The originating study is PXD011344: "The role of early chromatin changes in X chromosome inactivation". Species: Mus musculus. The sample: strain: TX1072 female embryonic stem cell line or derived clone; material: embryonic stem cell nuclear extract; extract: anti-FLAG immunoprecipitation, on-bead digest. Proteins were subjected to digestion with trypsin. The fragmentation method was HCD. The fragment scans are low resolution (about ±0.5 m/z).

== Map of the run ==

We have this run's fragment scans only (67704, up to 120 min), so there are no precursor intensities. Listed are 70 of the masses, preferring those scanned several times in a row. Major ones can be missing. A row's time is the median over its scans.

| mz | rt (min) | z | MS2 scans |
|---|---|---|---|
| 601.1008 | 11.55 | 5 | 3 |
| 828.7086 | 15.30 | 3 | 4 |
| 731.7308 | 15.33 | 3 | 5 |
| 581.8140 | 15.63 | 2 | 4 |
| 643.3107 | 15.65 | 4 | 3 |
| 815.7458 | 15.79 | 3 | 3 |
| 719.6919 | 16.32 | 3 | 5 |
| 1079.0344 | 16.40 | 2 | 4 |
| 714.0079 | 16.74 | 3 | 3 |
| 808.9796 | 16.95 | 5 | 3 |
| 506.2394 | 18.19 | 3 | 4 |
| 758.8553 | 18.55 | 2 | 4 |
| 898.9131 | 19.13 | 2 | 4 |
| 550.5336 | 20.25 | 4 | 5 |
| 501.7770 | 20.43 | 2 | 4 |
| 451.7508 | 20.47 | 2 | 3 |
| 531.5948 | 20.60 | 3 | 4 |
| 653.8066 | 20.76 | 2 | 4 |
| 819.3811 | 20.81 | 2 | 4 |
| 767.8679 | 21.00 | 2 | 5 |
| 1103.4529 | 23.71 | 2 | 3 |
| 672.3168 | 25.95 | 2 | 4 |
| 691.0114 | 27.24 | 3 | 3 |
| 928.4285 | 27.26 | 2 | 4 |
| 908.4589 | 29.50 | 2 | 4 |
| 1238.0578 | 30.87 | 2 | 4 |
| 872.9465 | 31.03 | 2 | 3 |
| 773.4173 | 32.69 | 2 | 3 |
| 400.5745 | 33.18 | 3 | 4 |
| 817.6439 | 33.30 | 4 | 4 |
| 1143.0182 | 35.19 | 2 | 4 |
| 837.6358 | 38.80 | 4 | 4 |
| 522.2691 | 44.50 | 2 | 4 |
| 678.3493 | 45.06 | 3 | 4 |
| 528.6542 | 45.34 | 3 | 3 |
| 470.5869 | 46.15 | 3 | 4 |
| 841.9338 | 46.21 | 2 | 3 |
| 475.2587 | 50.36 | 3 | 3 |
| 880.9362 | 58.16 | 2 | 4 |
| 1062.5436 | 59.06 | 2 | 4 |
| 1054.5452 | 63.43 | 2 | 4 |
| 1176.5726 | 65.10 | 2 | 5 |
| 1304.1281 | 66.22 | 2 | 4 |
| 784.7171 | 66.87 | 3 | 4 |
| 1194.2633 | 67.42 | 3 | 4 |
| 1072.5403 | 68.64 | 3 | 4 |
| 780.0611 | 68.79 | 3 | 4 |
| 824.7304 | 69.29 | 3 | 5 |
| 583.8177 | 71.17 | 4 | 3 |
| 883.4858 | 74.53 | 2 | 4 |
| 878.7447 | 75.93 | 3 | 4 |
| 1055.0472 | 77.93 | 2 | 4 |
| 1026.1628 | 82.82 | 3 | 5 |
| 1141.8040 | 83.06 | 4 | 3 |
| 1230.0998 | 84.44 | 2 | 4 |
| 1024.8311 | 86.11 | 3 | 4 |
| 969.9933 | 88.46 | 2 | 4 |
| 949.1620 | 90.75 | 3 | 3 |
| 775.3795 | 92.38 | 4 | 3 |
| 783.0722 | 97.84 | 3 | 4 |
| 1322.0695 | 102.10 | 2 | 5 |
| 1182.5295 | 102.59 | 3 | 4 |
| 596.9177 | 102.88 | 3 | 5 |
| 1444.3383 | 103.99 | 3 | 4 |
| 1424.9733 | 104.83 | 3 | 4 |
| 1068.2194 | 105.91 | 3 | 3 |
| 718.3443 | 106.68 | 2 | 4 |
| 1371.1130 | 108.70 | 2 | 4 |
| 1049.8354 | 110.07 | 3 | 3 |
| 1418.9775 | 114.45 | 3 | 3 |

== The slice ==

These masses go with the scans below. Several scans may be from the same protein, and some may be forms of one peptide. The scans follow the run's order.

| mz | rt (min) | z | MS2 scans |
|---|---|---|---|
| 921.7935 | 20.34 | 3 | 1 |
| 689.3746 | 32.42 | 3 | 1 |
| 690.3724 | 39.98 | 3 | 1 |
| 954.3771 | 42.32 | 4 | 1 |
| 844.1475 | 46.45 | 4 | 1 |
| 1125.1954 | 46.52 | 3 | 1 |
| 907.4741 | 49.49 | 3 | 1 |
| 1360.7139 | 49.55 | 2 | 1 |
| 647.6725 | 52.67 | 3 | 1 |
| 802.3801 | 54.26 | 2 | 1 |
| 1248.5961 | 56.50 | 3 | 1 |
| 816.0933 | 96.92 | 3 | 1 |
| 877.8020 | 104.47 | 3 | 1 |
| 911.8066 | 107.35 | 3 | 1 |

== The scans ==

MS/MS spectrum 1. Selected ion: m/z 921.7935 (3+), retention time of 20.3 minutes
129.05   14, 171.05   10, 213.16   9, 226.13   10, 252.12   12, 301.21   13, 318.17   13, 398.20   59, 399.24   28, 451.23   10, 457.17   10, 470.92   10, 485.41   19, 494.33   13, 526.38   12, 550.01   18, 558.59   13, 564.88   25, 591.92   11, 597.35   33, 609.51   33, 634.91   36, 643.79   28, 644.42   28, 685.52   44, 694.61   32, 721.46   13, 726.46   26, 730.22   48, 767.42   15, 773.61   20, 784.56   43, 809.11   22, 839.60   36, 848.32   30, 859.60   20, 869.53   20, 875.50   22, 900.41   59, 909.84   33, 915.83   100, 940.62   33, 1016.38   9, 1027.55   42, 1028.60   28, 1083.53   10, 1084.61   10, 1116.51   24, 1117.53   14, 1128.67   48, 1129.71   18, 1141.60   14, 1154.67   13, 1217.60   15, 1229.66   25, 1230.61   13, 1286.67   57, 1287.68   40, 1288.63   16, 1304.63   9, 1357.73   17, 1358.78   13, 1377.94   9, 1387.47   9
Ions assigned: nothing assigned
Proposed peptide: no peptide assigned

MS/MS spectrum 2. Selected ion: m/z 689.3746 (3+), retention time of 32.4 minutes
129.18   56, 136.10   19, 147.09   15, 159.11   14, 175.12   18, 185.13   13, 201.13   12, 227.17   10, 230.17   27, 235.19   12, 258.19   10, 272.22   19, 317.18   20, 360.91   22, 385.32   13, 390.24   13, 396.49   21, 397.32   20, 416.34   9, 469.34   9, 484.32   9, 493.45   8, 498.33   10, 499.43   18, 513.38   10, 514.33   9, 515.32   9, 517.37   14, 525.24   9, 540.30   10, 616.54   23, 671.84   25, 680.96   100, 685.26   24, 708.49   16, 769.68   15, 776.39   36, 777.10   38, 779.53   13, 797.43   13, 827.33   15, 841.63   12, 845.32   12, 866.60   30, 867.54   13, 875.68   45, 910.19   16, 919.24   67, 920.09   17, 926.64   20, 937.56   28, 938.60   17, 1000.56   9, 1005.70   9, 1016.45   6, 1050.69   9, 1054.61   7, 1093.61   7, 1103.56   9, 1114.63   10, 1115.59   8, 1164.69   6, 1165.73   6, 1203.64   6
Ions assigned: 919.24 y17++, 129.18 y1-H2O, 875.68 y16++, 776.39 y14++, 866.60 y7, 937.56 y8, 230.17 b2, 616.54 y5, 317.18 b3, 136.10 Imm-Y, 938.60 y8 isotope, 910.19 y17-H2O++, 147.09 y1, 517.37 y4, 159.11 b3++, 390.24 y6++, 867.54 y7 isotope, 779.53 y6, 258.19 b5++, 1050.69 y9, 515.32 b5, 416.34 y3, 469.34 y8++, 1016.45 b10
Proposed peptide: TKSPTPESSTIASYVTLRK, almost certain
Protein: Pleckstrin homology domain containing, family A member 5 (Plekha5, E9Q6H8)

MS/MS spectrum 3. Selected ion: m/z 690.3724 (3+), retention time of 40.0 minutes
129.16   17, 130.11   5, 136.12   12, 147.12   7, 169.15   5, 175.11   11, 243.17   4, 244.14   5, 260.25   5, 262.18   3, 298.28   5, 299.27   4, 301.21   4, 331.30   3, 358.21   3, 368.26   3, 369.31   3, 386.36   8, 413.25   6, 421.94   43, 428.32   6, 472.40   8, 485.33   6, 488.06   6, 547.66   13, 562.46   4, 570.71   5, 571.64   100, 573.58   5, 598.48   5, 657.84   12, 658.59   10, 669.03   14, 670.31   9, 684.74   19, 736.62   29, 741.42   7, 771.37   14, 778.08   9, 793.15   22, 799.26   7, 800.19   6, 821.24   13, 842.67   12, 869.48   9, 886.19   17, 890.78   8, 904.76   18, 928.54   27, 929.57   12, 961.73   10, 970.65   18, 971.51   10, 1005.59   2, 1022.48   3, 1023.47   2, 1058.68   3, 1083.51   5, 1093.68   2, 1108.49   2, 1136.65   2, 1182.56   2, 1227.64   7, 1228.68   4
Ions assigned: 571.64 y10++, 421.94 y7++, 736.62 y14++, 928.54 b10, 793.15 y15++, 684.74 prec-H2O+++, 886.19 y17++, 842.67 y16++ or y7, 929.57 b10 isotope, 175.11 y1, 472.40 y4, 386.36 b4, 1227.64 b13, 485.33 b5, 598.48 b6, 169.15 b2-NH3, 243.17 b5++, 1228.68 b13 isotope, 369.31 b4-NH3
Proposed peptide: KGLSVLGASDPSDVRDSPLR, almost certain
Protein: Pleckstrin homology domain containing, family A member 5 (Plekha5, E9Q6H8)

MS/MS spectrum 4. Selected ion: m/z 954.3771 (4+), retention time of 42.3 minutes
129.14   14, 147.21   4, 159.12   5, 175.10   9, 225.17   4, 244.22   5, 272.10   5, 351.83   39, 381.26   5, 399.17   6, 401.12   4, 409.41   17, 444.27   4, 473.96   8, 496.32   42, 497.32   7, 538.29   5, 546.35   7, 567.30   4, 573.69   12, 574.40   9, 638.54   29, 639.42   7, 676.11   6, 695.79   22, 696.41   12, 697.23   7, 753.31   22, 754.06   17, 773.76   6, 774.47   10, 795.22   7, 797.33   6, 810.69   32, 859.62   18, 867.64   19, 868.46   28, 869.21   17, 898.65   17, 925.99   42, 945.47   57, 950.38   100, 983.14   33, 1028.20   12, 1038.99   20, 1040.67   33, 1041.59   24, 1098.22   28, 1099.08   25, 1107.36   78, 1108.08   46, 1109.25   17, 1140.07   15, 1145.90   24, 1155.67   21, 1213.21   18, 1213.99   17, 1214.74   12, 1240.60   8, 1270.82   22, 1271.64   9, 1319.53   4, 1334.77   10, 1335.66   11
Ions assigned: 1107.36 y29+++, 925.99 y16++, 496.32 b4, 351.83 y6++, 1040.67 b18++, 983.14 b17++, 810.69 b14++ or y14++, 638.54 y11++, 1098.22 b19++ or y19++, 1270.82 b22++, 695.79 y12++ or b12++, 753.31 y13++ or b13++, 1155.67 b20++, 1213.21 b21++, 409.41 y7++, 573.69 y10++, 175.10 y1, 473.96 y8++, 546.35 y5, 497.32 b4 isotope, 381.26 b3, 159.12 Imm-W, 538.29 y9++, 444.27 b7++, 401.12 y3-NH3, 225.17 b2
Proposed peptide: SHRDPFFGGMTRDDDDDDDDDDEAEEDRGAWGR, almost certain
Protein: HCLS1-associated protein X-1 (Hax1, O35387)

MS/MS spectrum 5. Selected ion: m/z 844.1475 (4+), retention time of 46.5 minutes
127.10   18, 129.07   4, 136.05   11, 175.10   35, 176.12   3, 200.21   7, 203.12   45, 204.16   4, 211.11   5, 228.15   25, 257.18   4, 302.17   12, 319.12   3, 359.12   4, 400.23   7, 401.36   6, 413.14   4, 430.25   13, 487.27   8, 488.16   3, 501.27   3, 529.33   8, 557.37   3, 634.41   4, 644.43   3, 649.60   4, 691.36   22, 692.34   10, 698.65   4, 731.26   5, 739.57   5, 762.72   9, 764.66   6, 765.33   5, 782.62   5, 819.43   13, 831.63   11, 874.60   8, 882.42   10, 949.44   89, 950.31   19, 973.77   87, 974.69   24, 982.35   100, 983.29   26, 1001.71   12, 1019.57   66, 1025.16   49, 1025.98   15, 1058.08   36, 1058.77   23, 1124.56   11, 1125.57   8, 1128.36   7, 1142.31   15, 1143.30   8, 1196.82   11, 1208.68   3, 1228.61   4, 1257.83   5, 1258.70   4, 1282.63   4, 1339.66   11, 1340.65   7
Ions assigned: 982.35 y8 or y28+++, 949.44 b18++ or y27+++, 973.77 y19++, 203.12 b2, 1058.08 y30+++, 175.10 y1, 691.36 y6, 1142.31 y22++, 819.43 y7, 430.25 b4, 302.17 b3, 1339.66 y13, 136.05 Imm-Y, 1124.56 y10, 1196.82 b24++, 692.34 y6 isotope, 487.27 y4, 874.60 y17++, 529.33 b5, 1340.65 y13 isotope, 400.23 y3, 731.26 b7, 782.62 y15++, 413.14 b4-NH3, 634.41 y5, 1282.63 y12, 1228.61 b11, 501.27 a5, 488.16 y4 isotope
Proposed peptide: AMVQVSDQTMHSIPTSPSHGSAAAYQGFSPQR, almost certain
Protein: Pleckstrin homology domain containing, family A member 5 (Plekha5, E9Q6H8)

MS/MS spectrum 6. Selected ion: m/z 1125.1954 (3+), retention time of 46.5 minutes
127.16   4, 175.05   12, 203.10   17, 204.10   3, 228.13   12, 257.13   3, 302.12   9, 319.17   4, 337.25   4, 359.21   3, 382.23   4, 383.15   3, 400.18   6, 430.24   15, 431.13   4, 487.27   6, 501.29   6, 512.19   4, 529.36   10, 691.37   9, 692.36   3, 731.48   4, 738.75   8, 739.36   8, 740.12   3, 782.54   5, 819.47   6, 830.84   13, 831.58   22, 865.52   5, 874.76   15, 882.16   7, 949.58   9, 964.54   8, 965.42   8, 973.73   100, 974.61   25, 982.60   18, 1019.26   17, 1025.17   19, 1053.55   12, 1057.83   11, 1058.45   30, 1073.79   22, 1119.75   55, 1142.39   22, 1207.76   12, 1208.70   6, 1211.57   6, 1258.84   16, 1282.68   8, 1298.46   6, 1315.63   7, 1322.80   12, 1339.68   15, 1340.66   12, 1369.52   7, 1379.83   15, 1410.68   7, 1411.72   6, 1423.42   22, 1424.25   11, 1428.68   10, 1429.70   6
The same neutral mass as scan 5, in a different charge state and at about the same time. The peaks in common include scan 5's y7, y12, y13, y15++, y17++, y19++, y22++ and y30+++.
Ions assigned: 973.73 y19++, 1423.42 y27++, 1073.79 y21++, 1142.39 y22++, 982.60 y8 or y28+++, 203.10 b2, 430.24 b4, 1339.68 y13, 874.76 y17++, 1379.83 y26++, 830.84 y16++, 1340.66 y13 isotope, 1207.76 y23++, 1053.55 y9, 175.05 y1, 1057.83 y30+++, 1428.68 b13, 529.36 b5, 302.12 b3, 691.37 y6, 949.58 b18++, 1282.68 y12, 1315.63 b12, 1410.68 b13-H2O, 1429.70 b13 isotope, 1211.57 b11-NH3, 819.47 y7, 400.18 y3, 501.29 a5, 487.27 y4, 865.52 y17-H2O++, 782.54 y15++, 731.48 b7, 512.19 b5-NH3, 431.13 b4 isotope, 382.23 y3-H2O, 692.36 y6 isotope
Proposed peptide: AMVQVSDQTMHSIPTSPSHGSAAAYQGFSPQR, almost certain
Protein: Pleckstrin homology domain containing, family A member 5 (Plekha5, E9Q6H8)

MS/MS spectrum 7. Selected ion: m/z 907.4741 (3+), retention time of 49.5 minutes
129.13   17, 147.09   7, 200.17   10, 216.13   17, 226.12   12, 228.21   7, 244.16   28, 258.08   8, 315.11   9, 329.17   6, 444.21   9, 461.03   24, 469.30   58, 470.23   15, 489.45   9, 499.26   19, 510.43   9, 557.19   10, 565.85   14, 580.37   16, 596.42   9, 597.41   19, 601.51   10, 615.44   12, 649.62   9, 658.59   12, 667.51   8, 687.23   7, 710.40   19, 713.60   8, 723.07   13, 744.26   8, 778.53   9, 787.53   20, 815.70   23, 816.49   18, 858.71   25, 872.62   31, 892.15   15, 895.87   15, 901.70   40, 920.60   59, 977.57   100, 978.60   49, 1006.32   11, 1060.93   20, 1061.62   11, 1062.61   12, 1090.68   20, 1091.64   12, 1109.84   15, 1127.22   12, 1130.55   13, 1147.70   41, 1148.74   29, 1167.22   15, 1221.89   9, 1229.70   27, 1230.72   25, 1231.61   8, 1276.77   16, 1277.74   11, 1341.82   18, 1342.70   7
Ions assigned: 977.57 y9, 920.60 y8, 469.30 y4, 978.60 y9 isotope, 1147.70 y11, 901.70 prec-H2O+++, 872.62 b16++, 1148.74 y11 isotope, 244.16 y2, 1229.70 b11, 1230.72 b11 isotope, 461.03 y8++, 787.53 b14++, 1090.68 y10, 710.40 y6, 597.41 y5, 129.13 y1-H2O, 1276.77 y12, 580.37 y5-NH3, 470.23 y4 isotope, 892.15 b17-H2O++, 565.85 b10++, 1130.55 b10, 723.07 b13++, 1062.61 b20++, 1091.64 y10 isotope, 615.44 b11++, 1006.32 b19++, 1277.74 y12 isotope, 200.17 b2, 489.45 y9++, 778.53 b14-H2O++, 444.21 b4, 147.09 y1, 687.23 b6, 329.17 b3
Proposed peptide: AKEDKDLDSQVSQEGLGPLLQPQPK, almost certain
Protein: HCLS1-associated protein X-1 (Hax1, O35387)

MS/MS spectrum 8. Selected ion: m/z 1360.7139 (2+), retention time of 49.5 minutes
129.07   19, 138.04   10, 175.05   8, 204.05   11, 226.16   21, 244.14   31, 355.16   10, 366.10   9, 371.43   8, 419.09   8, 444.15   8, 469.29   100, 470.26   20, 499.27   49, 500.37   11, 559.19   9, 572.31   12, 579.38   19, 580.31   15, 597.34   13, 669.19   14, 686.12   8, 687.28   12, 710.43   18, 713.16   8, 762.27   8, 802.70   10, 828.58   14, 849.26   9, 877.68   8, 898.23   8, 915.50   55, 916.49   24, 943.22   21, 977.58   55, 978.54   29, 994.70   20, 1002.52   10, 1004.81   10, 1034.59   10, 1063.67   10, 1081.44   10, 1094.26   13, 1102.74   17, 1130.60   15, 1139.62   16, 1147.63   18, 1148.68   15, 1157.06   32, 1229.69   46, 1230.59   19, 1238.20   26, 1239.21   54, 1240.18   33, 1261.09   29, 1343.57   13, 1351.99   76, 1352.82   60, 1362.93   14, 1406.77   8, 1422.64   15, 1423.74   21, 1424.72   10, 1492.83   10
Same neutral mass as scan 7, at another charge and at about the same time. The peaks in common include scan 7's b10, b11, y2, y4, y5, y6, y9 and y11.
Ions assigned: 469.29 y4, 1351.99 prec-H2O++, 915.50 b8, 977.58 y9, 1239.21 b23++, 1229.69 b11, 244.14 y2, 1261.09 y23++, 978.54 y9 isotope, 916.49 b8 isotope, 226.16 y2-H2O, 470.26 y4 isotope, 129.07 y1-H2O, 579.38 y5-H2O, 1230.59 b11 isotope, 710.43 y6, 1147.63 y11, 1130.60 b10, 1148.68 y11 isotope, 597.34 y5, 687.28 b6, 572.31 b5, 355.16 y3-NH3, 1002.52 b9, 898.23 b8-NH3, 444.15 b4
Proposed peptide: AKEDKDLDSQVSQEGLGPLLQPQPK, almost certain
Protein: HCLS1-associated protein X-1 (Hax1, O35387)

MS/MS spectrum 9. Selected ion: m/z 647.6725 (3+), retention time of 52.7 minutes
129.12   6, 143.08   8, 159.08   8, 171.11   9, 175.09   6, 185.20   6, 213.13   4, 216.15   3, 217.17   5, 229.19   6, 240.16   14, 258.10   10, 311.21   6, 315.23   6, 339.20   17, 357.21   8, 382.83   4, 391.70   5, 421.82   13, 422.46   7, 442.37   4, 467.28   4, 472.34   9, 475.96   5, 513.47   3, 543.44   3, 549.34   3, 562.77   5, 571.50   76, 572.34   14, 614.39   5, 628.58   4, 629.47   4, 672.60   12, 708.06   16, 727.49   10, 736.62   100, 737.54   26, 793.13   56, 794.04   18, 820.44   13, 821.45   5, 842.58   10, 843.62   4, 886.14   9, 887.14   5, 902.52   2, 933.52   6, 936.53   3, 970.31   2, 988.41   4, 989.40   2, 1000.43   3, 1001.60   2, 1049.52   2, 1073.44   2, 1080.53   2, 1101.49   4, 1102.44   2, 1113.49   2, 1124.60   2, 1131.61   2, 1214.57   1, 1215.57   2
Relative to scan 3, the neutral mass is about 128.10 Da lighter. Recurring here: that scan's y1, y4, y7++, y10++, y14++, y15++ and y17++. Shifted by that mass: that scan's b4 to 258.10 (b3 here), b5 to 357.21 (b4 here).
Ions assigned: 736.62 y14++, 571.50 y10++, 793.13 y15++, 339.20 b4-H2O, 708.06 y13++, 240.16 b3-H2O, 421.82 y7++, 672.60 y12++, 258.10 b3, 842.58 y16++ or y7, 727.49 y14-H2O++, 886.14 y17++, 171.11 b2, 472.34 y4, 143.08 a2, 357.21 b4, 175.09 y1, 933.52 y18-H2O++, 391.70 b9-H2O++
Proposed peptide: GLSVLGASDPSDVRDSPLR, almost certain
Protein: Pleckstrin homology domain containing, family A member 5 (Plekha5, E9Q6H8)

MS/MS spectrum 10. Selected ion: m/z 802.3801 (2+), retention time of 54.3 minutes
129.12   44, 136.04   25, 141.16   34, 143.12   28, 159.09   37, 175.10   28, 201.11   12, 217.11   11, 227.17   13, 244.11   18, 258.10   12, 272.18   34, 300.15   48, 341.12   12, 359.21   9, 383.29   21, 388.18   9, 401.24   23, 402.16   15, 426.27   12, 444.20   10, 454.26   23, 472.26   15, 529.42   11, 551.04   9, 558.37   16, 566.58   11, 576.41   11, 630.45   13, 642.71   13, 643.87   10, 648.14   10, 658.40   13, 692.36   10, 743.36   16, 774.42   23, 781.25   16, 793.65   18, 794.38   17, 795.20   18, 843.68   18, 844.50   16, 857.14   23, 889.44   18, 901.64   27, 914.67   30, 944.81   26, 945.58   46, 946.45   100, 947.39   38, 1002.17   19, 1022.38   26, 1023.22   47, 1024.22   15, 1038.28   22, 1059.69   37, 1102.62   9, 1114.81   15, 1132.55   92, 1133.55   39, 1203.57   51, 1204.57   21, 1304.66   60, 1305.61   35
Ions assigned: 946.45 y8, 1132.55 y9, 1304.66 y11, 1203.57 y10, 300.15 b2, 1133.55 y9 isotope, 947.39 y8 isotope, 159.09 Imm-W, 1305.61 y11 isotope, 272.18 a2, 175.10 y1, 774.42 y6, 401.24 b3, 454.26 b4-H2O, 1204.57 y10 isotope, 383.29 b3-H2O, 889.44 y7, 793.65 prec-H2O++, 472.26 b4, 630.45 a5, 658.40 b5, 444.20 a4, 388.18 y3
Proposed peptide: LWTAWGDEQENVR, almost certain
Protein: Ras association domain-containing protein 10 (Rassf10, Q8BL43)

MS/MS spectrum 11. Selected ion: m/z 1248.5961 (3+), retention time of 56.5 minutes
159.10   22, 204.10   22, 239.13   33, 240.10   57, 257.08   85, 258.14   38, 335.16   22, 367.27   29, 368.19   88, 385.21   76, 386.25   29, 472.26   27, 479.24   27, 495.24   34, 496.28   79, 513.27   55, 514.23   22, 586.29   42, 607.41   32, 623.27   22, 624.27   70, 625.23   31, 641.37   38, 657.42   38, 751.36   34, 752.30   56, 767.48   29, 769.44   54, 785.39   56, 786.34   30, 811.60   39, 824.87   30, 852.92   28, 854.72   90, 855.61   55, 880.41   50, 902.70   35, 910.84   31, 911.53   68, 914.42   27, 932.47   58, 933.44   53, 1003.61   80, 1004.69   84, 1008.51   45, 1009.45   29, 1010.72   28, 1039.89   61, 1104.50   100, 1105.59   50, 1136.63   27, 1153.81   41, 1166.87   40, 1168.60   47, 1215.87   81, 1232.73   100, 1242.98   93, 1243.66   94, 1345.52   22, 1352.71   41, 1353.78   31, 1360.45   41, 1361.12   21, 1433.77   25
Ions assigned: 1232.73 y11, 1104.50 y10, 1242.98 prec-H2O+++, 854.72 y16++, 257.08 b2, 1003.61 y9, 385.21 b3, 1039.89 y19++, 932.47 y8, 785.39 y7, 513.27 b4, 769.44 b6, 1105.59 y10 isotope, 586.29 y5, 1360.45 y24++, 657.42 y6, 641.37 b5, 910.84 y17++, 786.34 y7 isotope, 767.48 y14++ or y7-H2O, 367.27 b3-H2O, 1136.63 b9-NH3, 914.42 y8-H2O, 472.26 y4, 1345.52 y12, 514.23 b4 isotope, 335.16 y3, 159.10 Imm-W, 623.27 b5-H2O
Proposed peptide: QQQQQQQQQQQQEAWLSSTSLQTAFQANHSTK, almost certain
Protein: GRB10-interacting GYF protein 1 (Gigyf1, Q99MR1)

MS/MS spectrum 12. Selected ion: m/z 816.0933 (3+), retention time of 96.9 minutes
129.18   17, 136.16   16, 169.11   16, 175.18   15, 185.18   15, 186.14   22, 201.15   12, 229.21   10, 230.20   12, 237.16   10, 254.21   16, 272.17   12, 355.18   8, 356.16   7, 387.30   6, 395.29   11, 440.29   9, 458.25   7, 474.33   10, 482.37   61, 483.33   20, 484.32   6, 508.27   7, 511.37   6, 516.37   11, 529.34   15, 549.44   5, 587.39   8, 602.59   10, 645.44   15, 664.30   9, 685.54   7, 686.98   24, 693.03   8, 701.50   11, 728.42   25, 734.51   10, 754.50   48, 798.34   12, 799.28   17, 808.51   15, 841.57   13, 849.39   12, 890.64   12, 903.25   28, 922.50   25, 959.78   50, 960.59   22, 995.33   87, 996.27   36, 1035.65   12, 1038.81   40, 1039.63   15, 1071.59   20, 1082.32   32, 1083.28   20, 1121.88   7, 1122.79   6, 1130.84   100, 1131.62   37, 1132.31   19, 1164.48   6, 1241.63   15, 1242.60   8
Ions assigned: 1130.84 y20++, 995.33 y17++, 482.37 y4, 754.50 y20+++, 1038.81 y18++, 1082.32 y19++, 903.25 y15++, 922.50 b10, 186.14 b2, 483.33 y4 isotope, 136.16 Imm-Y, 254.21 y2-H2O, 169.11 b2-NH3, 175.18 y1, 272.17 y2, 798.34 y13++, 602.59 y15+++, 440.29 b5-NH3, 693.03 y18+++
Proposed peptide: GQPSSPSPLAYMLSLYRDPLPR selected as M+1, almost certain
Protein: Nodal (Nodal, P43021)

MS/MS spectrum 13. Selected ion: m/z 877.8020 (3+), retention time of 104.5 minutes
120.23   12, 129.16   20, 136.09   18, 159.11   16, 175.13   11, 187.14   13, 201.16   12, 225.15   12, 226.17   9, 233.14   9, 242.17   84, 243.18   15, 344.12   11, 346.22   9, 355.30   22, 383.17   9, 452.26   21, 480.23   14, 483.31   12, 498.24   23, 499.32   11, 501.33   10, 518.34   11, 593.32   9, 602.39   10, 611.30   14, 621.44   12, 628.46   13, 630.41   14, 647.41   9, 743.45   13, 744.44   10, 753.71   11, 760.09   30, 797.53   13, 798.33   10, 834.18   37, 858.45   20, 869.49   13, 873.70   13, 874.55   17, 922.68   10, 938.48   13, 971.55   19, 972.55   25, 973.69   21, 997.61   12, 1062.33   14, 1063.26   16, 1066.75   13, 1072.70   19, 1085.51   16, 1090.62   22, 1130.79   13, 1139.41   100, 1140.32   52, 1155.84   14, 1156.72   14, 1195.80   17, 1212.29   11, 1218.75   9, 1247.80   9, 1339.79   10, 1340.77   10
Ions assigned: 1139.41 y21++, 242.17 b2, 834.18 y15++, 760.09 y21+++, 1090.62 y20++, 355.30 b3, 452.26 b4, 858.45 y7, 129.16 y1-H2O, 1072.70 y9, 971.55 y8, 1195.80 y22++, 1062.33 y19++, 630.41 y5, 743.45 y6, 120.23 Imm-F, 483.31 y4, 201.16 y2-NH3, 225.15 b2-NH3, 1339.79 y12, 346.22 y3
Proposed peptide: LQLPGPMDIPTEGPLTIDIFHQAK, almost certain
Protein: Nodal (Nodal, P43021)

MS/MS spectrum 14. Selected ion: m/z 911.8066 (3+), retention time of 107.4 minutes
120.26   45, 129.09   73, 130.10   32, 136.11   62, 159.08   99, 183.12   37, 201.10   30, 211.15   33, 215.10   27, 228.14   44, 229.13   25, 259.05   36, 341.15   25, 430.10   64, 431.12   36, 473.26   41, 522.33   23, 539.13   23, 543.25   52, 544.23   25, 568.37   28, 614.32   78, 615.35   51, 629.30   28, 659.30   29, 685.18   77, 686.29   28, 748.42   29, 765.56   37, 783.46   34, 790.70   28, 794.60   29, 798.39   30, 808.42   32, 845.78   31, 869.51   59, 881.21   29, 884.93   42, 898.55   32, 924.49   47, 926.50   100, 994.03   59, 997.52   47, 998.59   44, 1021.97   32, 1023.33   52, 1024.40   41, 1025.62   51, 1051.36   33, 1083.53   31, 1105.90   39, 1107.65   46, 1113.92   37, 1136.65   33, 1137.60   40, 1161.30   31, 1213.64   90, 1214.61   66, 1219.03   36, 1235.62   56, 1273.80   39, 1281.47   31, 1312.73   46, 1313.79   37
Ions assigned: 926.50 y9, 159.08 Imm-W, 1213.64 y12, 129.09 y1-H2O, 1214.61 y12 isotope, 869.51 y8, 1235.62 b13, 997.52 y10, 1107.65 b12, 1312.73 y13, 228.14 b2, 473.26 y5, 1313.79 y13 isotope, 783.46 b9, 1083.53 y21++, 659.30 y6, 568.37 b6, 341.15 b3
Proposed peptide: VQLGGLGSAPLNQWVSEAGPLWGGPDK, almost certain
Protein: GRB10-interacting GYF protein 1 (Gigyf1, Q99MR1)

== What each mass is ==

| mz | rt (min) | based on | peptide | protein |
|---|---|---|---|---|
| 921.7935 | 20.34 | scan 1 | not assigned | - |
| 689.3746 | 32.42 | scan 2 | TKSPTPESSTIASYVTLRK | Plekha5 |
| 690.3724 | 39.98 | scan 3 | KGLSVLGASDPSDVRDSPLR | Plekha5 |
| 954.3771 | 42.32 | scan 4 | SHRDPFFGGMTRDDDDDDDDDDEAEEDRGAWGR | Hax1 |
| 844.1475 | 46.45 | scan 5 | AMVQVSDQTMHSIPTSPSHGSAAAYQGFSPQR | Plekha5 |
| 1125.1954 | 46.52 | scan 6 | AMVQVSDQTMHSIPTSPSHGSAAAYQGFSPQR | Plekha5 |
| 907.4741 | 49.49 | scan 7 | AKEDKDLDSQVSQEGLGPLLQPQPK | Hax1 |
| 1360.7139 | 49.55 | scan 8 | AKEDKDLDSQVSQEGLGPLLQPQPK | Hax1 |
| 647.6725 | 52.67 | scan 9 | GLSVLGASDPSDVRDSPLR | Plekha5 |
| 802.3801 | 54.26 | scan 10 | LWTAWGDEQENVR | Rassf10 |
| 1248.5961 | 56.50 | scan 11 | QQQQQQQQQQQQEAWLSSTSLQTAFQANHSTK | Gigyf1 |
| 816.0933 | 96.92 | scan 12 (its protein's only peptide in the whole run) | GQPSSPSPLAYMLSLYRDPLPR selected as M+1 | Nodal (rests on one peptide) |
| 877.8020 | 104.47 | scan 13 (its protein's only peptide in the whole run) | LQLPGPMDIPTEGPLTIDIFHQAK | Nodal (rests on one peptide) |
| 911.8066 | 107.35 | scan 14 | VQLGGLGSAPLNQWVSEAGPLWGGPDK | Gigyf1 |

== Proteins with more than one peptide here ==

- Scans 2, 3, 5, 6 and 9: 4 peptides of Pleckstrin homology domain containing, family A member 5 (Plekha5, E9Q6H8). These scans cover residues 535-566, 1018-1036 and 1087-1106 of its 1269 residues.
- Scans 4, 7 and 8: 2 peptides of HCLS1-associated protein X-1 (Hax1, O35387). These scans cover residues 18-50 and 182-206 of its 280 residues.
- Scans 11 and 14: 2 peptides of GRB10-interacting GYF protein 1 (Gigyf1, Q99MR1). These scans cover residues 804-830 and 973-1004 of its 1044 residues.
- Scans 12 and 13: 2 peptides of Nodal (Nodal, P43021). These scans cover residues 34-55 and 96-119 of its 354 residues.